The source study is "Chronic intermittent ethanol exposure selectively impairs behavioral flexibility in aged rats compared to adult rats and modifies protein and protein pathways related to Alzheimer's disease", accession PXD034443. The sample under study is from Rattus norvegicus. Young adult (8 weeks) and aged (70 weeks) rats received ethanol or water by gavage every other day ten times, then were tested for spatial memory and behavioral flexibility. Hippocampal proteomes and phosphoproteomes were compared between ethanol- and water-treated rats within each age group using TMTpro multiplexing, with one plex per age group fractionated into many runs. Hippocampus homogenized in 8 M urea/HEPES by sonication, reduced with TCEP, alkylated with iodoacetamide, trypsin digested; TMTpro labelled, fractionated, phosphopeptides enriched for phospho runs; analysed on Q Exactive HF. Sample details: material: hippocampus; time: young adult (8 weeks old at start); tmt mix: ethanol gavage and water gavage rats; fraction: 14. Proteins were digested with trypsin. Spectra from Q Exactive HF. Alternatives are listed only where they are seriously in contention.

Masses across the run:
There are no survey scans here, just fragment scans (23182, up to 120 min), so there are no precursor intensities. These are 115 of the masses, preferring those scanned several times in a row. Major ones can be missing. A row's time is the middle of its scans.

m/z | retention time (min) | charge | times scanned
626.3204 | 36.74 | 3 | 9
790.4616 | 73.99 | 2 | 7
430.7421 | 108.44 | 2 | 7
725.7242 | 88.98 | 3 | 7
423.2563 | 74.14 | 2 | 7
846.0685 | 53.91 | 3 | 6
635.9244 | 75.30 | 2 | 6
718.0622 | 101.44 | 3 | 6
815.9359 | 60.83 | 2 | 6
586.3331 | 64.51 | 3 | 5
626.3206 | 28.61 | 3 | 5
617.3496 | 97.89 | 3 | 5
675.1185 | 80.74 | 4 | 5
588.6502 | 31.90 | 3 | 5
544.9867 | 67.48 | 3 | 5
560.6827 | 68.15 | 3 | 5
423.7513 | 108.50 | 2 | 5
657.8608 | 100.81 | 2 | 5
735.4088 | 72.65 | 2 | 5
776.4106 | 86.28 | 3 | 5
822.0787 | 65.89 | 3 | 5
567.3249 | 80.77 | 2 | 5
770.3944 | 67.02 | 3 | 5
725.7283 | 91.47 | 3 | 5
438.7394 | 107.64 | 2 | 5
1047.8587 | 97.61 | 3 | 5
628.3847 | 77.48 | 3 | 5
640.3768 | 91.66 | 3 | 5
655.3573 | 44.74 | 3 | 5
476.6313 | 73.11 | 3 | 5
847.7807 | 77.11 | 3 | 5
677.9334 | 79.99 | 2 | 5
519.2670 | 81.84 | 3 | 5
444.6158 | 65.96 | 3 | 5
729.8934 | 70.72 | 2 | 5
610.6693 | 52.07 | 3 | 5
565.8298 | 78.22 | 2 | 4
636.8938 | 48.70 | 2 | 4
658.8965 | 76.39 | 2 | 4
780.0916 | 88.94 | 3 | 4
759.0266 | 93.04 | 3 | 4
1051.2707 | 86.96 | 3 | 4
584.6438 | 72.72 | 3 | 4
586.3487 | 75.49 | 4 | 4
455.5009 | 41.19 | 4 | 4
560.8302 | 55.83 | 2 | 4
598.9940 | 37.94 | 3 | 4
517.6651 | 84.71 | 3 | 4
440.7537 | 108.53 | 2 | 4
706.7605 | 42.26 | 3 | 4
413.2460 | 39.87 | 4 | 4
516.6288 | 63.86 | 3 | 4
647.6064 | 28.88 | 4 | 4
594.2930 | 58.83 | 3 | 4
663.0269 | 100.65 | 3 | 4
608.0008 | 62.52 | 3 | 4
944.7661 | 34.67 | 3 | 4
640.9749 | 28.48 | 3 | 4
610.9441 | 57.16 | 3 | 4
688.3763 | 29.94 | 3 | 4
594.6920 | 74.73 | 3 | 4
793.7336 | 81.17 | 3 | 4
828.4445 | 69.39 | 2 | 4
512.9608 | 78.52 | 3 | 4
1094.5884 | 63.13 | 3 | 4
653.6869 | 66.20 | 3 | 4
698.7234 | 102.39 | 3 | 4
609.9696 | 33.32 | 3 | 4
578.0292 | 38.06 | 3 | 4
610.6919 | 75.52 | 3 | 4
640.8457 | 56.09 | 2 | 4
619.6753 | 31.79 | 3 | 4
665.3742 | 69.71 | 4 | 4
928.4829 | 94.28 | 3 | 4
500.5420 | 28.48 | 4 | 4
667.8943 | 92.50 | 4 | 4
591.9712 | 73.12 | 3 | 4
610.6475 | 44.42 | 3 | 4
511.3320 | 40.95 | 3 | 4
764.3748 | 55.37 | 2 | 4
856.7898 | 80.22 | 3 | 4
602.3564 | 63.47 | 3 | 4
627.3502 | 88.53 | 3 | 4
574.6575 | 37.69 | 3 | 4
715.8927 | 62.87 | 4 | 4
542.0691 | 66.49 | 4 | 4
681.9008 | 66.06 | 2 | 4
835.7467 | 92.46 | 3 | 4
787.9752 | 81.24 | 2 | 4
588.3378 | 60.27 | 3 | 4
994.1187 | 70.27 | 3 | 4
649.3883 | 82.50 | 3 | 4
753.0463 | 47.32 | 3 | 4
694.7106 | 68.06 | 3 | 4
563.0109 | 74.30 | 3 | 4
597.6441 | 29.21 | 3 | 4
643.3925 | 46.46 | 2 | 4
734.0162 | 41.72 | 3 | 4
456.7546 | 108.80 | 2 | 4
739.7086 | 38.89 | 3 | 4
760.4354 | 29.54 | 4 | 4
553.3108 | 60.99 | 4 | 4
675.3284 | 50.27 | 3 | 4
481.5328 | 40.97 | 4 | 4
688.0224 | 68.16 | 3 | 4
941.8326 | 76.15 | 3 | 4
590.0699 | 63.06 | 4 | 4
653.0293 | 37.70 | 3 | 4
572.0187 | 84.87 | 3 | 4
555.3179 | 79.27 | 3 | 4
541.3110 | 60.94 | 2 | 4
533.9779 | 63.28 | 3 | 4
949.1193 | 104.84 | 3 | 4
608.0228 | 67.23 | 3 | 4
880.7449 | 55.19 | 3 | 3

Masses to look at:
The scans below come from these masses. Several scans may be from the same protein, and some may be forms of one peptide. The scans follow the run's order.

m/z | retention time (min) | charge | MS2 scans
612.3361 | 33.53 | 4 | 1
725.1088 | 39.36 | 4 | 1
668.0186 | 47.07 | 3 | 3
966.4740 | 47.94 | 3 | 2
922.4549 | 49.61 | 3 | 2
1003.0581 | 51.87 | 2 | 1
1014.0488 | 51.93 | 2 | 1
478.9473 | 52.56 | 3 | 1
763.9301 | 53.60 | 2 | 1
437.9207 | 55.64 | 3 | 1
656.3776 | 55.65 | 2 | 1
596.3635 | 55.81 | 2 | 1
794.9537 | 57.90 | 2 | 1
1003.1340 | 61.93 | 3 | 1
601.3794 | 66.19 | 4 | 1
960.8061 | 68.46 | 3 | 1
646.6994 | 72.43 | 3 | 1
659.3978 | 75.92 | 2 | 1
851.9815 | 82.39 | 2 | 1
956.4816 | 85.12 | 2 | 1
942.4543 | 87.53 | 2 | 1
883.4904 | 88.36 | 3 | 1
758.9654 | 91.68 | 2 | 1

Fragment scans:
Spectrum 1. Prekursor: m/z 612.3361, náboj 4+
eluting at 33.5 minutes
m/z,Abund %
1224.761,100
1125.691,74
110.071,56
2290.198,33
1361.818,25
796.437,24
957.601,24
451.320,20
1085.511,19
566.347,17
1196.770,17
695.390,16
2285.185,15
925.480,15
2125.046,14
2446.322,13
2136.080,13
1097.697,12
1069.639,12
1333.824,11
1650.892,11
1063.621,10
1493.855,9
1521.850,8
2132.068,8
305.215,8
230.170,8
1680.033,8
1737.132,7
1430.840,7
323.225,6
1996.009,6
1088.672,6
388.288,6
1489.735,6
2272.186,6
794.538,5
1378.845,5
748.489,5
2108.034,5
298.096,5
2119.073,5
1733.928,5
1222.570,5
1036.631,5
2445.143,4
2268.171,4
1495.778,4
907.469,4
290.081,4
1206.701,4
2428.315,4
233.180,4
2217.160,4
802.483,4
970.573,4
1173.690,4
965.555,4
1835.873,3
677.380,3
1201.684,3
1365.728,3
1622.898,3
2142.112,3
Putative peptide: [+304.2071]-GK[+304.2071]YPAVHC[+57.0215]ETEDK[+304.2071]
Match confidence: 99%
Source protein: Solute carrier family 15 member 2 (Slc15a2, Q63424)
Peak annotations: 451.320 (y1) | 566.347 (y2) | 695.390 (y3) | 796.437 (y4) | 925.480 (y5) | 1085.511 (y6) | 1222.570 (y7) | 1489.735 (y10) | 794.538 (b2) | 957.601 (b3) | 1125.691 (b5) | 1224.761 (b6) | 1361.818 (b7) | 1521.850 (b8) | 1650.892 (b9) | 1996.009 (b12) | 677.380 (y3-H2O) | 907.469 (y5-H2O) | 1733.928 (b10-H2O) | 1097.697 (a5) | 1196.770 (a6) | 1333.824 (a7) | 1493.855 (a8) | 1622.898 (a9) | 2446.322 (parent) | 290.081 (internal-C[+57.0215]E) | 298.096 (internal-HC[+57.0215]) | 110.071 (immonium H) | 305.215 (whole tag)

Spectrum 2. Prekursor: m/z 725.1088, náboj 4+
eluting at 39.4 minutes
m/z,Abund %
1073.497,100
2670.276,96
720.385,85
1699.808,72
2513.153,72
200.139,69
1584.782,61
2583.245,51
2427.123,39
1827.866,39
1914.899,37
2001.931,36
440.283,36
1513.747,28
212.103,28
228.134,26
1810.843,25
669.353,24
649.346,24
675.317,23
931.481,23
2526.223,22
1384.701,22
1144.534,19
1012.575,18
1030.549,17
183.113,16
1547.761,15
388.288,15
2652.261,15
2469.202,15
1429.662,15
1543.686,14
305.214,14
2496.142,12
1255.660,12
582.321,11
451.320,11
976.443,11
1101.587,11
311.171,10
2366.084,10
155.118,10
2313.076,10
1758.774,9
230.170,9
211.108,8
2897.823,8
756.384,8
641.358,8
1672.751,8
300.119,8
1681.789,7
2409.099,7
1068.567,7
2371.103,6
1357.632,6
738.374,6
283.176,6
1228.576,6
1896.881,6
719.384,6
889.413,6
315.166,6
Putative peptide: [+304.2071]-NLSGGYSSQDAEEQDREFEK[+304.2071]
Match confidence: 99%
Source protein: Tankyrase 1 binding protein 1 (Tnks1bp1, D3ZF26)
Peak annotations: 451.320 (y1) | 1012.575 (y5) | 1255.660 (y7) | 1384.701 (y8) | 1513.747 (y9) | 1584.782 (y10) | 1699.808 (y11) | 1827.866 (y12) | 1914.899 (y13) | 2001.931 (y14) | 2366.084 (y18) | 1681.789 (y11-H2O) | 1810.843 (y12-NH3) | 1896.881 (y13-H2O) | 315.166 (internal-LSGG) | 305.214 (whole tag)

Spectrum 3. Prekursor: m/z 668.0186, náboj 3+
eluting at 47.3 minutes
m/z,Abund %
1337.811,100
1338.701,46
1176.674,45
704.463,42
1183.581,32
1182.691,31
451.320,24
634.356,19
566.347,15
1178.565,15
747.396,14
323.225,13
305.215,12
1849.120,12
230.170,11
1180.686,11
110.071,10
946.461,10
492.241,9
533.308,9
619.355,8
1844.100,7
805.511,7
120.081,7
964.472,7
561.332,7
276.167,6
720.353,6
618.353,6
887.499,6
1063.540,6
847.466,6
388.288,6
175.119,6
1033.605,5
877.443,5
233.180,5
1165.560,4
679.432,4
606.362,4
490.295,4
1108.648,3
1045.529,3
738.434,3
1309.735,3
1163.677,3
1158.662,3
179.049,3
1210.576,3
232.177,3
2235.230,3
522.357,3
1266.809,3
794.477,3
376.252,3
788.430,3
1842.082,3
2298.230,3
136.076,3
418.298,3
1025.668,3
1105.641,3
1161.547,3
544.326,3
Putative peptide: [+304.2071]-ANAGEESVM[+15.9949]NLDK[+304.2071]
Match confidence: 90%
Source protein: Succinate dehydrogenase [ubiquinone] flavoprotein subunit, mitochondrial (Sdha, Q920L2)
Peak annotations: 451.320 (y1) | 566.347 (y2) | 679.432 (y3) | 376.252 (b1) | 490.295 (b2) | 561.332 (b3) | 618.353 (b4) | 747.396 (b5) | 305.215 (whole tag)

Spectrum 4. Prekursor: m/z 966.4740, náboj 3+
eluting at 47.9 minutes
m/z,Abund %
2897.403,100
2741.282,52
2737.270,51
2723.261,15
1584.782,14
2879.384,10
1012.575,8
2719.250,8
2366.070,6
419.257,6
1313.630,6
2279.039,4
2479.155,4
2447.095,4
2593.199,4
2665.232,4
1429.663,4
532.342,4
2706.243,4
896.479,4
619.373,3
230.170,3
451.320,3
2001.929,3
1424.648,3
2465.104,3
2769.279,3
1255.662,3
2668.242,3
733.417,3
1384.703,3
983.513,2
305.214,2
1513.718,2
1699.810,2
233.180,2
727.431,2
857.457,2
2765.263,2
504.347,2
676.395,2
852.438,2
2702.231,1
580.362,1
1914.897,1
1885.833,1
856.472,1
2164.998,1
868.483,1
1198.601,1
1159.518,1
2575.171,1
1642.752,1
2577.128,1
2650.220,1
Same neutral mass as scan 2, in a different charge state, but 9 min later. Recurring here: that scan's y5, y7, y8, y10, y11, y13, y14 and y18.
Putative peptide: [+304.2071]-NLSGGYSSQDAEEQDREFEK[+304.2071]
Match confidence: 99%
Source protein: Tankyrase 1 binding protein 1 (Tnks1bp1, D3ZF26)
Peak annotations: 451.320 (y1) | 580.362 (y2) | 727.431 (y3) | 856.472 (y4) | 1012.575 (y5) | 1255.662 (y7) | 1384.703 (y8) | 1584.782 (y10) | 1699.810 (y11) | 1914.897 (y13) | 2001.929 (y14) | 2164.998 (y15) | 2279.039 (y17) | 2366.070 (y18) | 2479.155 (y19) | 419.257 (b1) | 532.342 (b2) | 619.373 (b3) | 676.395 (b4) | 733.417 (b5) | 896.479 (b6) | 983.513 (b7) | 1198.601 (b9) | 1313.630 (b10) | 1513.718 (b12) | 1642.752 (b13) | 1885.833 (b15) | 1159.518 (b18(2+)) | 2447.095 (b19) | 504.347 (a2) | 868.483 (a6) | 2897.403 (parent) | 305.214 (whole tag)

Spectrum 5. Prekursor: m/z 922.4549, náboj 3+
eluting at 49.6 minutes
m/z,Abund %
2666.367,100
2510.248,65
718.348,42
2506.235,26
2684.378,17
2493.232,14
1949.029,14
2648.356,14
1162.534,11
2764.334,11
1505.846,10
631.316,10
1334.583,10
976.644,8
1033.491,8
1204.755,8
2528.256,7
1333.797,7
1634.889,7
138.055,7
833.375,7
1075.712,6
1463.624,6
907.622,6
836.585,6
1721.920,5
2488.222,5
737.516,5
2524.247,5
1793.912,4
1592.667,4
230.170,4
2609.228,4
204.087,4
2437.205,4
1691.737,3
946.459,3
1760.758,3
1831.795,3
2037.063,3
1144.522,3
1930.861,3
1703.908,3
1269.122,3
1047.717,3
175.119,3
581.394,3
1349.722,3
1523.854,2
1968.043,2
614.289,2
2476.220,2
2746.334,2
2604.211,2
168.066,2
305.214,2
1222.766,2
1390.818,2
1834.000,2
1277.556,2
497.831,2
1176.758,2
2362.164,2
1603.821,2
Putative peptide: [+304.2071]-K[+304.2071]VAS[+79.9663]VEEGDESLDSPGSQSR
Match confidence: 98%
Source protein: Phosphoinositide phospholipase C (Plch2, A0A8I6GLE1)
Peak annotations: 175.119 (y1) | 631.316 (y6) | 718.348 (y7) | 833.375 (y8) | 946.459 (y9) | 1033.491 (y10) | 1162.534 (y11) | 1277.556 (y12) | 1334.583 (y13) | 1463.624 (y14) | 1592.667 (y15) | 1691.737 (y16) | 737.516 (b1) | 836.585 (b2) | 907.622 (b3) | 1603.821 (b9) | 614.289 (y6-NH3) | 1144.522 (y11-H2O) | 1760.758 (y17-H3PO4) | 1831.795 (y18-H3PO4) | 1930.861 (y19-H3PO4) | 976.644 (b4-H3PO4) | 1075.712 (b5-H3PO4) | 1204.755 (b6-H3PO4) | 1333.797 (b7-H3PO4) | 1390.818 (b8-H3PO4) | 1505.846 (b9-H3PO4) | 1634.889 (b10-H3PO4) | 1721.920 (b11-H3PO4) | 2037.063 (b14-H3PO4) | 305.214 (whole tag)

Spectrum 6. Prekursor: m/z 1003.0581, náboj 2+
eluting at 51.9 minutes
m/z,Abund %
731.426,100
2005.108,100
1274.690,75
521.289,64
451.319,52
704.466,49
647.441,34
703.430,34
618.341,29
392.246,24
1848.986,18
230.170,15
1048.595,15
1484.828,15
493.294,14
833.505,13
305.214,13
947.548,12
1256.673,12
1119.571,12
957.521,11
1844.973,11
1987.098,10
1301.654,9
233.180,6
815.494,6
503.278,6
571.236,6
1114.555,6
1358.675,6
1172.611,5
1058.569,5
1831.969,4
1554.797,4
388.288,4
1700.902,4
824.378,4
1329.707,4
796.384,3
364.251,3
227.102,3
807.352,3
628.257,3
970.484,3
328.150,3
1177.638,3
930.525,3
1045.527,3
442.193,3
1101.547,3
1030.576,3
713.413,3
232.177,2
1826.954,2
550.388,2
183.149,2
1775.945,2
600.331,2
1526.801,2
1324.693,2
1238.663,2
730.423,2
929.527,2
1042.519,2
Putative peptide: [+304.2071]-SEPIPETNEGPVK[+304.2071]
Match confidence: 99%
Source protein: Protein disulfide-isomerase A3 (Pdia3, P11598)
Peak annotations: 451.319 (y1) | 550.388 (y2) | 647.441 (y3) | 704.466 (y4) | 833.505 (y5) | 947.548 (y6) | 1048.595 (y7) | 1177.638 (y8) | 1274.690 (y9) | 1484.828 (y11) | 392.246 (b1) | 521.289 (b2) | 618.341 (b3) | 731.426 (b4) | 957.521 (b6) | 1058.569 (b7) | 1172.611 (b8) | 1301.654 (b9) | 1358.675 (b10) | 1554.797 (b12) | 815.494 (y5-H2O) | 930.525 (y6-NH3) | 1030.576 (y7-H2O) | 1256.673 (y9-H2O) | 503.278 (b2-H2O) | 600.331 (b3-H2O) | 713.413 (b4-H2O) | 364.251 (a1) | 493.294 (a2) | 703.430 (a4) | 929.527 (a6) | 1526.801 (a12) | 2005.108 (parent) | 227.102 (internal-EP) | 328.150 (internal-PET) | 442.193 (internal-PETN) | 571.236 (internal-PETNE) | 628.257 (internal-PETNEG) | 305.214 (whole tag)

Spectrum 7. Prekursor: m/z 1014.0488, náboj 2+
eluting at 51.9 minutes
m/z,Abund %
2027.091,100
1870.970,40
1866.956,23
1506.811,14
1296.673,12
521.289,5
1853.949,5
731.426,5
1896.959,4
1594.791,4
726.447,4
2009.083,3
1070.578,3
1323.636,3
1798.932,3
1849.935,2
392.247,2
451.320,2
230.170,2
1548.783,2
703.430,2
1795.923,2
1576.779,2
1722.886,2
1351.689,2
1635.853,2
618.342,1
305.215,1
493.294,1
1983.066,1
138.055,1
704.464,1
Compared with scan 6, the neutral mass is about 21.98 Da heavier. Shared peaks include scan 6's b1, b2, b3, b4, y1 and y4. Moved by the same mass: scan 6's b9 to 1323.636, b12 to 1576.779, y9 to 1296.673, y11 to 1506.811.
Putative peptide: [+304.2071]-SEPIPETNEGPVK[+304.2071] + a sodium ion in place of a proton (+21.982 Da) (site open)
Match confidence: 90%
Source protein: Protein disulfide-isomerase A3 (Pdia3, P11598)
Peak annotations: 451.320 (y1) | 704.464 (y4) | 1296.673 (y9) | 1506.811 (y11) | 1635.853 (y12) | 392.247 (b1) | 521.289 (b2) | 618.342 (b3) | 731.426 (b4) | 1323.636 (b9) | 1576.779 (b12) | 493.294 (a2) | 703.430 (a4) | 1548.783 (a12) | 2027.091 (parent) | 305.215 (whole tag)

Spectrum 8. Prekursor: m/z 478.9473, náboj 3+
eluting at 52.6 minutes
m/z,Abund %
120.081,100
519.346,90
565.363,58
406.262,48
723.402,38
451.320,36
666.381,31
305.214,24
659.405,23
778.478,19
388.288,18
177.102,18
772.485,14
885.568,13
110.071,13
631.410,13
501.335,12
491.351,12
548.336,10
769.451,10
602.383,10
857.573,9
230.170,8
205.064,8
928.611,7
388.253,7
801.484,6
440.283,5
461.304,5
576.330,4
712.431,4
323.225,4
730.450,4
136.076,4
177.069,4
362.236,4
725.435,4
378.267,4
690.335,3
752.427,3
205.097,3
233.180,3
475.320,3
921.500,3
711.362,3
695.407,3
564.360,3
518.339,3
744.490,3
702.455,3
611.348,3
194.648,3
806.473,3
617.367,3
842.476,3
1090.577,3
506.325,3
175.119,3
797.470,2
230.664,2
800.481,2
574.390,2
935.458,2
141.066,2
Putative peptide: [+304.2071]-TIM[+15.9949]GFNK[+304.2071]
Match confidence: 99%
Source protein: Very-long-chain 3-oxoacyl-CoA reductase (Hsd17b12, Q6P7R8)
Peak annotations: 451.320 (y1) | 565.363 (y2) | 712.431 (y3) | 769.451 (y4) | 406.262 (b1) | 519.346 (b2) | 666.381 (b3) | 723.402 (b4) | 548.336 (y2-NH3) | 695.407 (y3-NH3) | 752.427 (y4-NH3) | 501.335 (b2-H2O) | 602.383 (b3-CH4SO) | 659.405 (b4-CH4SO) | 806.473 (b5-CH4SO) | 378.267 (a1) | 491.351 (a2) | 177.069 (internal-M[+15.9949]G-CO) | 177.102 (internal-GF-CO) | 205.064 (internal-M[+15.9949]G) | 205.097 (internal-GF) | 120.081 (immonium F) | 305.214 (whole tag)

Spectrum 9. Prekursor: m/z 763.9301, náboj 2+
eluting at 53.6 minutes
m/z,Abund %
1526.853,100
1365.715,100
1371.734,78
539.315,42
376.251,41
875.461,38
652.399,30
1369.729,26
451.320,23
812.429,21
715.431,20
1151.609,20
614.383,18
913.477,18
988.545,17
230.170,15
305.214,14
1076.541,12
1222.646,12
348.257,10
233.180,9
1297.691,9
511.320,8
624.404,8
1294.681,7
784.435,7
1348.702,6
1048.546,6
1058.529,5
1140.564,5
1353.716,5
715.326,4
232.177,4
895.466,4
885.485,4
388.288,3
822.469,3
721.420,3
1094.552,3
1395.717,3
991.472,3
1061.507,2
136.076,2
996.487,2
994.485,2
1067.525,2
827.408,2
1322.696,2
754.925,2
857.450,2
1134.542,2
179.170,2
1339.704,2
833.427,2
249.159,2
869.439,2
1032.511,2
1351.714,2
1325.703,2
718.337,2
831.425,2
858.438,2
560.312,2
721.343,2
Putative peptide: [+304.2071]-AYIC[+57.0215]TYK[+304.2071]
Match confidence: 99%
Source protein: Cell death-inducing p53-target protein 1 (Cdip1, Q5U2U6)
Peak annotations: 451.320 (y1) | 614.383 (y2) | 715.431 (y3) | 875.461 (y4) | 988.545 (y5) | 1151.609 (y6) | 376.251 (b1) | 539.315 (b2) | 652.399 (b3) | 812.429 (b4) | 913.477 (b5) | 1076.541 (b6) | 857.450 (y4-H2O) | 858.438 (y4-NH3) | 895.466 (b5-H2O) | 1058.529 (b6-H2O) | 348.257 (a1) | 511.320 (a2) | 624.404 (a3) | 784.435 (a4) | 885.485 (a5) | 1048.546 (a6) | 754.925 (parent-H2O(2+)) | 1526.853 (parent) | 136.076 (immonium Y) | 305.214 (whole tag)

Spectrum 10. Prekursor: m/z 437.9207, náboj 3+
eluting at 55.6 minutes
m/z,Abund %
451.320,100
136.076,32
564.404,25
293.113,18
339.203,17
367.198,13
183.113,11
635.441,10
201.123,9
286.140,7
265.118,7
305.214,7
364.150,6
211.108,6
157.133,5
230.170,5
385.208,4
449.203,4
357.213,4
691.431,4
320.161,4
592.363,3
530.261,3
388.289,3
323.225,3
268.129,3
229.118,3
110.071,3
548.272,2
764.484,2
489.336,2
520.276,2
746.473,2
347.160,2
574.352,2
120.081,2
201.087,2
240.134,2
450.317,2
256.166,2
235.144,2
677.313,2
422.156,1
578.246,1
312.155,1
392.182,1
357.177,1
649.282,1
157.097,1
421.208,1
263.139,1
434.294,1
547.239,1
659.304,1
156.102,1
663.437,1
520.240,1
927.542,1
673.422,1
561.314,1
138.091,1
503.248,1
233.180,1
Putative peptide: EVGVYEALK[+304.2071]
Match confidence: 99%
Source protein: Malate dehydrogenase, cytoplasmic (Mdh1, O88989)
Peak annotations: 451.320 (y1) | 564.404 (y2) | 635.441 (y3) | 764.484 (y4) | 927.542 (y5) | 229.118 (b2) | 286.140 (b3) | 385.208 (b4) | 548.272 (b5) | 677.313 (b6) | 434.294 (y1-NH3) | 746.473 (y4-H2O) | 211.108 (b2-H2O) | 268.129 (b3-H2O) | 367.198 (b4-H2O) | 530.261 (b5-H2O) | 659.304 (b6-H2O) | 201.123 (a2) | 357.213 (a4) | 520.276 (a5) | 157.097 (internal-VG) | 201.087 (internal-EA) | 235.144 (internal-VY-CO) | 256.166 (internal-VGV) | 263.139 (internal-VY) | 265.118 (internal-YE-CO) | 293.113 (internal-YE) | 320.161 (internal-GVY) | 364.150 (internal-YEA) | 392.182 (internal-VYE) | 449.203 (internal-GVYE) | 136.076 (immonium Y) | 305.214 (whole tag)

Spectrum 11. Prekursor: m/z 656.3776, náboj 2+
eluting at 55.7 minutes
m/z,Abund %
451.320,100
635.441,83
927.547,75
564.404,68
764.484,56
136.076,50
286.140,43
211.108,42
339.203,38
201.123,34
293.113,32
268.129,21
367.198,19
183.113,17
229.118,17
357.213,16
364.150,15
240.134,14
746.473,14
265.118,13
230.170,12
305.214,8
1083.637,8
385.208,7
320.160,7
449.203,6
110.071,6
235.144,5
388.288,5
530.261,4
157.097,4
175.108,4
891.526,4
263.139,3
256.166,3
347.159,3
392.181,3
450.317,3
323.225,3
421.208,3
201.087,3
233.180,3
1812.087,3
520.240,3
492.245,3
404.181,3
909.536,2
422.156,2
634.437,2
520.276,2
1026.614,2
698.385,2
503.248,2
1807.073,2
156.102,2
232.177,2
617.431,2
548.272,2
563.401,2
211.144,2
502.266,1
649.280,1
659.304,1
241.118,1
The same neutral mass as scan 10, at another charge and at about the same time. Recurring here: that scan's b3, b4, b5, y1, y2, y3, y4 and y5.
Putative peptide: EVGVYEALK[+304.2071]
Match confidence: 99%
Source protein: Malate dehydrogenase, cytoplasmic (Mdh1, O88989)
Peak annotations: 451.320 (y1) | 564.404 (y2) | 635.441 (y3) | 764.484 (y4) | 927.547 (y5) | 1026.614 (y6) | 1083.637 (y7) | 229.118 (b2) | 286.140 (b3) | 385.208 (b4) | 548.272 (b5) | 617.431 (y3-H2O) | 746.473 (y4-H2O) | 909.536 (y5-H2O) | 211.108 (b2-H2O) | 268.129 (b3-H2O) | 367.198 (b4-H2O) | 530.261 (b5-H2O) | 659.304 (b6-H2O) | 201.123 (a2) | 357.213 (a4) | 520.276 (a5) | 157.097 (internal-VG) | 201.087 (internal-EA) | 235.144 (internal-VY-CO) | 256.166 (internal-VGV) | 263.139 (internal-VY) | 265.118 (internal-YE-CO) | 293.113 (internal-YE) | 320.160 (internal-GVY) | 364.150 (internal-YEA) | 392.181 (internal-VYE) | 449.203 (internal-GVYE) | 136.076 (immonium Y) | 305.214 (whole tag)

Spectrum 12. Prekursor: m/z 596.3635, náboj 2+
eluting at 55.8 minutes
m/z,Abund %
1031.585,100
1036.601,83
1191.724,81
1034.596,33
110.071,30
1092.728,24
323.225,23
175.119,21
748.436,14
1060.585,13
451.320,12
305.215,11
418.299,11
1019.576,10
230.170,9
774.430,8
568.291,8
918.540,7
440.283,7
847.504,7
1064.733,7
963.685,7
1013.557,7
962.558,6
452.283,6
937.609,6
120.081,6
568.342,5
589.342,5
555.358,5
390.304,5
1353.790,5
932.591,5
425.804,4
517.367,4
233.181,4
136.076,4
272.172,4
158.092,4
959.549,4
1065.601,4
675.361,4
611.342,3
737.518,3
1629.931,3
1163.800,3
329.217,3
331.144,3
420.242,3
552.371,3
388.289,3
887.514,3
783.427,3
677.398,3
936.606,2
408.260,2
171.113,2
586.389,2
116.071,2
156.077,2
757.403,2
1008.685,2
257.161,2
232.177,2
Putative peptide: [+304.2071]-LVC[+57.0215]AVAVR
Match confidence: 90%
Source protein: Lipopolysaccharide-responsive and beige-like anchor protein (Lrba, A0A0G2JYR4)
Peak annotations: 175.119 (y1) | 675.361 (y6) | 774.430 (y7) | 418.299 (b1) | 517.367 (b2) | 677.398 (b3) | 748.436 (b4) | 847.504 (b5) | 918.540 (b6) | 158.092 (y1-NH3) | 257.161 (y2-NH3) | 757.403 (y7-NH3) | 390.304 (a1) | 1191.724 (parent) | 305.215 (whole tag)

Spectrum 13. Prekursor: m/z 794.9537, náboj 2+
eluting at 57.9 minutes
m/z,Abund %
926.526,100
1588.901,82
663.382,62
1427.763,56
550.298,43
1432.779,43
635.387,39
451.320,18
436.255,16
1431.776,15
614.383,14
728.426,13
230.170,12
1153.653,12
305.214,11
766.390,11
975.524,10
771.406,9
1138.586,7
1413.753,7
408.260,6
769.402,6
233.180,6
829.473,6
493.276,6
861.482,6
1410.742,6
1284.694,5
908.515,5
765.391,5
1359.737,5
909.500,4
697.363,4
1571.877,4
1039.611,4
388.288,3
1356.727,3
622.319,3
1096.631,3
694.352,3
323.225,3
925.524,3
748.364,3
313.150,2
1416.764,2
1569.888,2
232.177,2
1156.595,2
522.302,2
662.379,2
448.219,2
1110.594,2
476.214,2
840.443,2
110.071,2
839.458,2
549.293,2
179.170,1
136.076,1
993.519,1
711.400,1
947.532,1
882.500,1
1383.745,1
Putative peptide: [+304.2071]-MGGIPTNYK[+304.2071]
Match confidence: 99%
Source protein: Succinate dehydrogenase [ubiquinone] flavoprotein subunit, mitochondrial (Sdha, Q920L2)
Peak annotations: 451.320 (y1) | 614.383 (y2) | 728.426 (y3) | 829.473 (y4) | 926.526 (y5) | 1039.611 (y6) | 1096.631 (y7) | 1153.653 (y8) | 436.255 (b1) | 493.276 (b2) | 550.298 (b3) | 663.382 (b4) | 861.482 (b6) | 975.524 (b7) | 1138.586 (b8) | 711.400 (y3-NH3) | 908.515 (y5-H2O) | 909.500 (y5-NH3) | 408.260 (a1) | 522.302 (a3) | 635.387 (a4) | 947.532 (a7) | 1110.594 (a8) | 1588.901 (parent) | 313.150 (internal-PTN) | 476.214 (internal-PTNY) | 136.076 (immonium Y) | 305.214 (whole tag)

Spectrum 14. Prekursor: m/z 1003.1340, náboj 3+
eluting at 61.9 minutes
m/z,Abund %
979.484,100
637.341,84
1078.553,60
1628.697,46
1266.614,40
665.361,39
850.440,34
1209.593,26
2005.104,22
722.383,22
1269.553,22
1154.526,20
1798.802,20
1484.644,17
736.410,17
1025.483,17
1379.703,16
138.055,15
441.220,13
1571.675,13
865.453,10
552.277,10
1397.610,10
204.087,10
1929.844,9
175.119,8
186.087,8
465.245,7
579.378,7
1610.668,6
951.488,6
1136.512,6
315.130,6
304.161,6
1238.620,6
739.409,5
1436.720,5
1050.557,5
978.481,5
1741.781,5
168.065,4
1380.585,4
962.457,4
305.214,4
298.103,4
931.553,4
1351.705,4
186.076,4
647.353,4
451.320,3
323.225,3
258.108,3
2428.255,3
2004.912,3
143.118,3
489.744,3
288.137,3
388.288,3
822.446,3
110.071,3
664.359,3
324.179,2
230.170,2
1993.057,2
Putative peptide: [+304.2071]-C[+57.0215]SLGQEVMGIGSSQDEC[+57.0215]EVPVHER
Match confidence: 99%
Source protein: Tankyrase 1 binding protein 1 (Tnks1bp1, D3ZF26)
Peak annotations: 175.119 (y1) | 304.161 (y2) | 441.220 (y3) | 637.341 (y5) | 736.410 (y6) | 865.453 (y7) | 1025.483 (y8) | 1154.526 (y9) | 1269.553 (y10) | 1397.610 (y11) | 1484.644 (y12) | 1571.675 (y13) | 1628.697 (y14) | 1741.781 (y15) | 1798.802 (y16) | 1929.844 (y17) | 465.245 (b1) | 552.277 (b2) | 665.361 (b3) | 722.383 (b4) | 850.440 (b5) | 979.484 (b6) | 1078.553 (b7) | 1209.593 (b8) | 1266.614 (b9) | 1379.703 (b10) | 1436.720 (b11) | 1136.512 (y9-H2O) | 1380.585 (y11-NH3) | 647.353 (b3-H2O) | 962.457 (b6-NH3) | 822.446 (a5) | 951.488 (a6) | 1050.557 (a7) | 1238.620 (a9) | 1351.705 (a10) | 186.087 (internal-GQ) | 258.108 (internal-QE) | 288.137 (internal-VMG) | 315.130 (internal-GQE) | 110.071 (immonium H) | 305.214 (whole tag)

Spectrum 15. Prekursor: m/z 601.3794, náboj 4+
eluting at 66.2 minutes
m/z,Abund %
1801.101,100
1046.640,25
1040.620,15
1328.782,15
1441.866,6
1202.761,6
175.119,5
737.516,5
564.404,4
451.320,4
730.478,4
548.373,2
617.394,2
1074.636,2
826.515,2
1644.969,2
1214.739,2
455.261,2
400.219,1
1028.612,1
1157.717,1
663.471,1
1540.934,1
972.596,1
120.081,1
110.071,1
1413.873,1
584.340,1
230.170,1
Putative peptide: [+304.2071]-K[+304.2071]PPPEGNIVAQVIK[+304.2071]
Match confidence: 99%
Source protein: Solute carrier family 15 member 2 (Slc15a2, Q63424)
Peak annotations: 451.320 (y1) | 564.404 (y2) | 663.471 (y3) | 737.516 (b1) | 1157.717 (b5) | 1214.739 (b6) | 1328.782 (b7) | 1441.866 (b8) | 1540.934 (b9) | 1413.873 (a8)

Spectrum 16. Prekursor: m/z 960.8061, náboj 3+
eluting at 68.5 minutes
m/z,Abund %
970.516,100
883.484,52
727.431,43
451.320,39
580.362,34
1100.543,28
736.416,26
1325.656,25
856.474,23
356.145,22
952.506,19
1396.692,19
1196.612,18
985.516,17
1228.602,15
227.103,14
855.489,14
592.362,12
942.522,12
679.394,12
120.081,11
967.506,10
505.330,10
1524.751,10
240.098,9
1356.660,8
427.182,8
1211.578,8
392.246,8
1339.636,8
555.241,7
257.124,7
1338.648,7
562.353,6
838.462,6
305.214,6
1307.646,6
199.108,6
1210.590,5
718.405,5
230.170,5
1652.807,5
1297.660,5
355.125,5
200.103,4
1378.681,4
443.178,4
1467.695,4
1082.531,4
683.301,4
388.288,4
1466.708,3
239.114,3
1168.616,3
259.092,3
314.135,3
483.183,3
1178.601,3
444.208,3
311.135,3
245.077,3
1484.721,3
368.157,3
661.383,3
Putative peptide: [+304.2071]-SLSSGFSPEEAQQQDEEFEK[+304.2071]
Match confidence: 99%
Source protein: Tankyrase 1 binding protein 1 (Tnks1bp1, D3ZF26)
Peak annotations: 451.320 (y1) | 580.362 (y2) | 727.431 (y3) | 856.474 (y4) | 985.516 (y5) | 1100.543 (y6) | 1228.602 (y7) | 1356.660 (y8) | 1484.721 (y9) | 392.246 (b1) | 505.330 (b2) | 592.362 (b3) | 679.394 (b4) | 736.416 (b5) | 883.484 (b6) | 970.516 (b7) | 1196.612 (b9) | 1325.656 (b10) | 1396.692 (b11) | 1524.751 (b12) | 1652.807 (b13) | 562.353 (y2-H2O) | 838.462 (y4-H2O) | 967.506 (y5-H2O) | 1082.531 (y6-H2O) | 1210.590 (y7-H2O) | 1211.578 (y7-NH3) | 1338.648 (y8-H2O) | 1339.636 (y8-NH3) | 1466.708 (y9-H2O) | 1467.695 (y9-NH3) | 661.383 (b4-H2O) | 718.405 (b5-H2O) | 952.506 (b7-H2O) | 1178.601 (b9-H2O) | 1307.646 (b10-H2O) | 1378.681 (b11-H2O) | 855.489 (a6) | 942.522 (a7) | 1168.616 (a9) | 1297.660 (a10) | 199.108 (internal-PE-CO) | 200.103 (internal-AQ) | 227.103 (internal-PE) | 245.077 (internal-DE) | 257.124 (internal-QQ) | 259.092 (internal-EE) | 314.135 (internal-SPE) | 356.145 (internal-PEE) | 427.182 (internal-PEEA) | 443.178 (internal-SPEE) | 555.241 (internal-PEEAQ) | 683.301 (internal-PEEAQQ) | 120.081 (immonium F) | 305.214 (whole tag)

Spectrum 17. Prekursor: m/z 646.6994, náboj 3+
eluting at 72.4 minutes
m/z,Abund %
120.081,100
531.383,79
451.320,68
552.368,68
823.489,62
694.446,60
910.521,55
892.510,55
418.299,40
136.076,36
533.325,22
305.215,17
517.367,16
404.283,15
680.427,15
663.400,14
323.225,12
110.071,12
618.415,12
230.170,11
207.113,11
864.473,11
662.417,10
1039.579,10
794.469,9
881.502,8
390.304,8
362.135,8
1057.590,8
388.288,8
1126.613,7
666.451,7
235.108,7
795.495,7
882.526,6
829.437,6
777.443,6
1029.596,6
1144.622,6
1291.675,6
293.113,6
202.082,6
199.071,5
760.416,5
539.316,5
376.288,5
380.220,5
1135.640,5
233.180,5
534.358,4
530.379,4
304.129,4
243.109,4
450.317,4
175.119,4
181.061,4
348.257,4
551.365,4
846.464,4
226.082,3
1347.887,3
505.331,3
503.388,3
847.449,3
Putative peptide: [+304.2071]-LLYESFSNQTK[+304.2071]
Match confidence: 99%
Source protein: Vacuolar protein sorting 13 homolog D (Vps13d, A0A8I6GHP9)
Peak annotations: 451.320 (y1) | 552.368 (y2) | 680.427 (y3) | 794.469 (y4) | 881.502 (y5) | 418.299 (b1) | 531.383 (b2) | 694.446 (b3) | 823.489 (b4) | 910.521 (b5) | 1057.590 (b6) | 1144.622 (b7) | 534.358 (y2-H2O) | 662.417 (y3-H2O) | 663.400 (y3-NH3) | 777.443 (y4-NH3) | 864.473 (y5-NH3) | 892.510 (b5-H2O) | 1039.579 (b6-H2O) | 1126.613 (b7-H2O) | 390.304 (a1) | 503.388 (a2) | 666.451 (a3) | 795.495 (a4) | 882.526 (a5) | 1029.596 (a6) | 202.082 (internal-SN) | 207.113 (internal-SF-CO) | 235.108 (internal-SF) | 243.109 (internal-NQ) | 293.113 (internal-YE) | 120.081 (immonium F) | 136.076 (immonium Y) | 305.215 (whole tag)

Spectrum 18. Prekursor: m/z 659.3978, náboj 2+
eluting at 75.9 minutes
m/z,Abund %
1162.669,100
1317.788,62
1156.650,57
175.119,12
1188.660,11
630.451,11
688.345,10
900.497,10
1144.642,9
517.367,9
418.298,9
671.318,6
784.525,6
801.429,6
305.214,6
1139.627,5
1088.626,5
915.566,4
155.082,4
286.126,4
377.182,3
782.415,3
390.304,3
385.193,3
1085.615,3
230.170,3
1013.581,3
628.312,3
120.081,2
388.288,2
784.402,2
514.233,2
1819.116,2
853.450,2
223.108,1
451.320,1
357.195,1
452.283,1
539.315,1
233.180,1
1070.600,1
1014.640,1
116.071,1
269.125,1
Putative peptide: [+304.2071]-LVLPGMVER
Match confidence: 60%
Could also be: [+304.2071]-IVLPGMVER (confidence 40%)
The I/L forms fit the peaks equally well.
Source protein: Very-long-chain 3-oxoacyl-CoA reductase (Hsd17b12, Q6P7R8) (or a close relative)
Peak annotations (best match): 175.119 (y1) | 688.345 (y6) | 801.429 (y7) | 900.497 (y8) | 418.298 (b1) | 517.367 (b2) | 630.451 (b3) | 784.525 (b5) | 915.566 (b6) | 1014.640 (b7) | 671.318 (y6-NH3) | 784.402 (y7-NH3) | 390.304 (a1) | 1317.788 (parent) | 385.193 (internal-PGMV) | 514.233 (internal-PGMVE) | 305.214 (whole tag)

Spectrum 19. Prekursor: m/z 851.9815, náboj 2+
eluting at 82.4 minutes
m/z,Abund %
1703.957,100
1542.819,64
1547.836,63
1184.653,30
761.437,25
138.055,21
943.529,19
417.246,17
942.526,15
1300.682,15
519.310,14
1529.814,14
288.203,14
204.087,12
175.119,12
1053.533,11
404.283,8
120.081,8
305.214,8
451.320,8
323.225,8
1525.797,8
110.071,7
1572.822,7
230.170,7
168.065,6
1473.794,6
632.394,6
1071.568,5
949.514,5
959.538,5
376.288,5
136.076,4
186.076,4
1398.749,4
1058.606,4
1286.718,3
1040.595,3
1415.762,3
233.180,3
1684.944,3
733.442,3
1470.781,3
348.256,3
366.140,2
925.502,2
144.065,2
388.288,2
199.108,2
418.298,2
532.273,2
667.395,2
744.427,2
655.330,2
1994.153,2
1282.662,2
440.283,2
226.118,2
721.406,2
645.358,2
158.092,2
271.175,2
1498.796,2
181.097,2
Putative peptide: [+304.2071]-VDLEPTVIDEIR
Match confidence: 99%
Source protein: Tubulin alpha-4A chain (Tuba4a, Q5XIF6)
Peak annotations: 175.119 (y1) | 288.203 (y2) | 417.246 (y3) | 532.273 (y4) | 645.358 (y5) | 744.427 (y6) | 942.526 (y8) | 1071.568 (y9) | 1184.653 (y10) | 404.283 (b1) | 519.310 (b2) | 632.394 (b3) | 761.437 (b4) | 959.538 (b6) | 1058.606 (b7) | 1286.718 (b9) | 1415.762 (b10) | 158.092 (y1-NH3) | 271.175 (y2-NH3) | 925.502 (y8-NH3) | 1282.662 (y11-NH3) | 1040.595 (b7-H2O) | 376.288 (a1) | 733.442 (a4) | 655.330 (internal-PTVIDE) | 305.214 (whole tag)

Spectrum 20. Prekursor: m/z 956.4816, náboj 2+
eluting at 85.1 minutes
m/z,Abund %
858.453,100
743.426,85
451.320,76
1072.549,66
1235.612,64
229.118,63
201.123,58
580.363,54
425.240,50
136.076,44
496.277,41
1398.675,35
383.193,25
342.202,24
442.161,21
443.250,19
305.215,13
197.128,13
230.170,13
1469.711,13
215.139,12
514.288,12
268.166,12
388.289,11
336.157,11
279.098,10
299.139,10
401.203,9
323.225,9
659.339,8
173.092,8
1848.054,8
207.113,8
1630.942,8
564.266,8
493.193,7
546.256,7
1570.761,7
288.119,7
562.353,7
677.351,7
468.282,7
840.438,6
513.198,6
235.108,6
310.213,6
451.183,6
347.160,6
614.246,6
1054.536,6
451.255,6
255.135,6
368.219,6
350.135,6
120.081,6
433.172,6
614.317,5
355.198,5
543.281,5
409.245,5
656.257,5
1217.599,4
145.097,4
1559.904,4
Putative peptide: DLLTAYYDVDYEK[+304.2071]
Match confidence: 99%
Source protein: Protein disulfide-isomerase A3 (Pdia3, P11598)
Peak annotations: 451.320 (y1) | 580.363 (y2) | 743.426 (y3) | 858.453 (y4) | 1072.549 (y6) | 1235.612 (y7) | 1398.675 (y8) | 1469.711 (y9) | 1570.761 (y10) | 229.118 (b2) | 342.202 (b3) | 443.250 (b4) | 514.288 (b5) | 677.351 (b6) | 562.353 (y2-H2O) | 840.438 (y4-H2O) | 1054.536 (y6-H2O) | 1217.599 (y7-H2O) | 425.240 (b4-H2O) | 496.277 (b5-H2O) | 659.339 (b6-H2O) | 201.123 (a2) | 145.097 (internal-TA-CO) | 173.092 (internal-TA) | 197.128 (internal-LT-H2O) | 207.113 (internal-AY-CO) | 215.139 (internal-LT) | 235.108 (internal-AY) | 279.098 (internal-YD) | 336.157 (internal-TAY) | 442.161 (internal-YYD) | 493.193 (internal-YDVD) | 513.198 (internal-AYYD) | 136.076 (immonium Y) | 305.215 (whole tag)

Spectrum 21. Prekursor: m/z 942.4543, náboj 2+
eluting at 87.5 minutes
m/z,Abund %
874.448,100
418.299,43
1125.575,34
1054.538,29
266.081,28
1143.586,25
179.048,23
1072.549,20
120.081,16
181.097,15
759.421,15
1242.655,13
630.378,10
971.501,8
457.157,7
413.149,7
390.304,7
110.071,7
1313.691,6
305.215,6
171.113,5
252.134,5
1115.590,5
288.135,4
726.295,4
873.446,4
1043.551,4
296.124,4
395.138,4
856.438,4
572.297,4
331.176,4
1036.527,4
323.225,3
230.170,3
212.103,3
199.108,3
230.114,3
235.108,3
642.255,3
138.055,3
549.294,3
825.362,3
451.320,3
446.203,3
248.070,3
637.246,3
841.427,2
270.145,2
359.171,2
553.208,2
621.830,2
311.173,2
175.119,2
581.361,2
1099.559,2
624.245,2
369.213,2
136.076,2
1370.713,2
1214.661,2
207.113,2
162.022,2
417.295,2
Putative peptide: [+304.2071]-LPDEDPTAVAGTFSC[+57.0215]
Match confidence: 99%
Source protein: Coatomer subunit gamma (Copg2, A0ABK0L4I3)
Peak annotations: 179.048 (y1) | 266.081 (y2) | 413.149 (y3) | 642.255 (y6) | 418.299 (b1) | 630.378 (b3) | 759.421 (b4) | 874.448 (b5) | 971.501 (b6) | 1072.549 (b7) | 1143.586 (b8) | 1242.655 (b9) | 1313.691 (b10) | 1370.713 (b11) | 248.070 (y2-H2O) | 395.138 (y3-H2O) | 553.208 (y5-H2O) | 624.245 (y6-H2O) | 856.438 (b5-H2O) | 1054.538 (b7-H2O) | 1125.575 (b8-H2O) | 390.304 (a1) | 1115.590 (a8) | 1214.661 (a9) | 171.113 (internal-AV) | 181.097 (internal-PT-H2O) | 199.108 (internal-PT) | 207.113 (internal-FS-CO) | 212.103 (internal-AGT-H2O) | 230.114 (internal-AGT) | 235.108 (internal-FS) | 252.134 (internal-PTA-H2O) | 270.145 (internal-PTA) | 369.213 (internal-PTAV) | 457.157 (internal-PDED) | 120.081 (immonium F) | 305.215 (whole tag)

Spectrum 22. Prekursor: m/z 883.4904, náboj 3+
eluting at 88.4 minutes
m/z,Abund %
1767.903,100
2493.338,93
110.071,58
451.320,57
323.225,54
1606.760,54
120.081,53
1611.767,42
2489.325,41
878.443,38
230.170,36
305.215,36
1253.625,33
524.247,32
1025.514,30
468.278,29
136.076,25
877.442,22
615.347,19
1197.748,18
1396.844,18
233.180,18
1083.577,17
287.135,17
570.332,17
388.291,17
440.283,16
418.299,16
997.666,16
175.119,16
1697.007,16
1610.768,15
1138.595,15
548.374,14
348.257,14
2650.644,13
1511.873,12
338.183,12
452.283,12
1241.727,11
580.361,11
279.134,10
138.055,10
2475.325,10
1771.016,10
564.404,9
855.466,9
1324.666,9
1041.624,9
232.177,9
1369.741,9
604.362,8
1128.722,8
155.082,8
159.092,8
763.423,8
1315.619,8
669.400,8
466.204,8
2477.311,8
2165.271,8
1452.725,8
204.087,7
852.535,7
Putative peptide: [+304.2071]-YFFDFLDAQAENK[+304.2071]K[+304.2071]
Match confidence: 99%
Source protein: Plexin C1 (Plxnc1, A0A8I5ZKT8)
Peak annotations: 451.320 (y1) | 997.666 (y3) | 1197.748 (y5) | 1396.844 (y7) | 1511.873 (y8) | 468.278 (b1) | 615.347 (b2) | 877.442 (b4) | 440.283 (a1) | 120.081 (immonium F) | 136.076 (immonium Y) | 305.215 (whole tag)

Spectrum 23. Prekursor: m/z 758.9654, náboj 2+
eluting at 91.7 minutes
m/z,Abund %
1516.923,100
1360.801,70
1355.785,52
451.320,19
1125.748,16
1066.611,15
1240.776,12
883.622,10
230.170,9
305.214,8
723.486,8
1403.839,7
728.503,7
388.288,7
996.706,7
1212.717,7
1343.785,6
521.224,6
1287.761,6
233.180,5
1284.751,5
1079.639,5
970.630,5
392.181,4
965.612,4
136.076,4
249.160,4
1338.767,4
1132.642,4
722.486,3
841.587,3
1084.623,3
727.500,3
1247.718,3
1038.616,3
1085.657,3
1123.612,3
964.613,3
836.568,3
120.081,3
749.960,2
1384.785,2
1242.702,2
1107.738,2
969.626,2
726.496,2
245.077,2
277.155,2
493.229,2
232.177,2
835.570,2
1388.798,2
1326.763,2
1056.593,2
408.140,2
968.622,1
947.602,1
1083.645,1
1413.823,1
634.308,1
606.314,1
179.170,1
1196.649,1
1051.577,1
Putative peptide: YDLELK[+304.2071]K[+304.2071]
Match confidence: 80%
Could also be: YLDELK[+304.2071]K[+304.2071] (confidence 10%)
The peaks leave doubt about the order of one residue pair.
Source protein: Small ribosomal subunit protein uS7m (Mrps7, Q5I0K8), if the peptide is right
Peak annotations (best match): 451.320 (y1) | 883.622 (y2) | 996.706 (y3) | 1125.748 (y4) | 392.181 (b3) | 521.224 (b4) | 634.308 (b5) | 1066.611 (b6) | 1107.738 (y4-H2O) | 493.229 (a4) | 606.314 (a5) | 1038.616 (a6) | 749.960 (parent-H2O(2+)) | 1516.923 (parent) | 136.076 (immonium Y) | 305.214 (whole tag)

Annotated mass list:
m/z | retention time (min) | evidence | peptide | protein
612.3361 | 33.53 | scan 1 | [+304.2071]-GK[+304.2071]YPAVHC[+57.0215]ETEDK[+304.2071] | Slc15a2
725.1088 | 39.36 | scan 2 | [+304.2071]-NLSGGYSSQDAEEQDREFEK[+304.2071] | Tnks1bp1
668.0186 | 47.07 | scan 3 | [+304.2071]-ANAGEESVM[+15.9949]NLDK[+304.2071] | Sdha
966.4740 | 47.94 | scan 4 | [+304.2071]-NLSGGYSSQDAEEQDREFEK[+304.2071] | Tnks1bp1
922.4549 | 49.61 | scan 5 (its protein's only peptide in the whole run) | [+304.2071]-K[+304.2071]VAS[+79.9663]VEEGDESLDSPGSQSR | Plch2 (rests on one peptide)
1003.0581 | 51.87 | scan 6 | [+304.2071]-SEPIPETNEGPVK[+304.2071] | Pdia3
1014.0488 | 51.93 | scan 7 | [+304.2071]-SEPIPETNEGPVK[+304.2071] with a sodium ion in place of a proton (+21.982 Da) (unlocalised) | Pdia3
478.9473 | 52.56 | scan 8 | [+304.2071]-TIM[+15.9949]GFNK[+304.2071] | Hsd17b12
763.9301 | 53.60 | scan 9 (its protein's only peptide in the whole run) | [+304.2071]-AYIC[+57.0215]TYK[+304.2071] | Cdip1 (rests on one peptide)
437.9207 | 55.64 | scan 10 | EVGVYEALK[+304.2071] | Mdh1
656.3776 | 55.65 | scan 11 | EVGVYEALK[+304.2071] | Mdh1
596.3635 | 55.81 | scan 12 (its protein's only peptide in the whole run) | [+304.2071]-LVC[+57.0215]AVAVR | Lrba (rests on one peptide)
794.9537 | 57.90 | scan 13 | [+304.2071]-MGGIPTNYK[+304.2071] | Sdha
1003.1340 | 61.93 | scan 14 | [+304.2071]-C[+57.0215]SLGQEVMGIGSSQDEC[+57.0215]EVPVHER | Tnks1bp1
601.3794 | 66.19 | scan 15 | [+304.2071]-K[+304.2071]PPPEGNIVAQVIK[+304.2071] | Slc15a2
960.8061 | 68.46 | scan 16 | [+304.2071]-SLSSGFSPEEAQQQDEEFEK[+304.2071] | Tnks1bp1
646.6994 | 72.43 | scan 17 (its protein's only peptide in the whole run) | [+304.2071]-LLYESFSNQTK[+304.2071] | Vps13d (rests on one peptide)
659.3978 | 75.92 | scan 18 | [+304.2071]-LVLPGMVER (I or L uncertain) | Hsd17b12 (or a close relative)
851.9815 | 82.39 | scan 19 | [+304.2071]-VDLEPTVIDEIR | Tuba4a
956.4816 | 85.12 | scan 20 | DLLTAYYDVDYEK[+304.2071] | Pdia3
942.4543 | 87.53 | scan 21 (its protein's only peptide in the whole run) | [+304.2071]-LPDEDPTAVAGTFSC[+57.0215] | Copg2 (rests on one peptide)
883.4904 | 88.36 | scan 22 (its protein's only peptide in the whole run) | [+304.2071]-YFFDFLDAQAENK[+304.2071]K[+304.2071] | Plxnc1 (rests on one peptide)
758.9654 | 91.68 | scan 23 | YDLELK[+304.2071]K[+304.2071] (uncertain) | Mrps7, if the peptide is right

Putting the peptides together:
- Scans 1 and 15: 2 peptides of Solute carrier family 15 member 2 (Slc15a2, Q63424). These scans cover residues 244-257 and 554-566 of its 729 residues.
- Scans 2, 4, 14 and 16: 3 peptides of Tankyrase 1 binding protein 1 (Tnks1bp1, D3ZF26). These scans cover residues 789-812, 901-920 and 968-987 of its 1705 residues.
- Scans 3 and 13: 2 peptides of Succinate dehydrogenase [ubiquinone] flavoprotein subunit, mitochondrial (Sdha, Q920L2). These scans cover residues 402-410 and 478-490 of its 656 residues.
- Scans 6, 7 and 20: 2 peptides of Protein disulfide-isomerase A3 (Pdia3, P11598). These scans cover residues 259-271 and 367-379 of its 505 residues.
- Scans 8 and 18: 2 peptides of Very-long-chain 3-oxoacyl-CoA reductase (Hsd17b12, Q6P7R8). These scans cover residues 171-179 and 293-299 of its 312 residues. 1 of the peptides could also come from a close relative.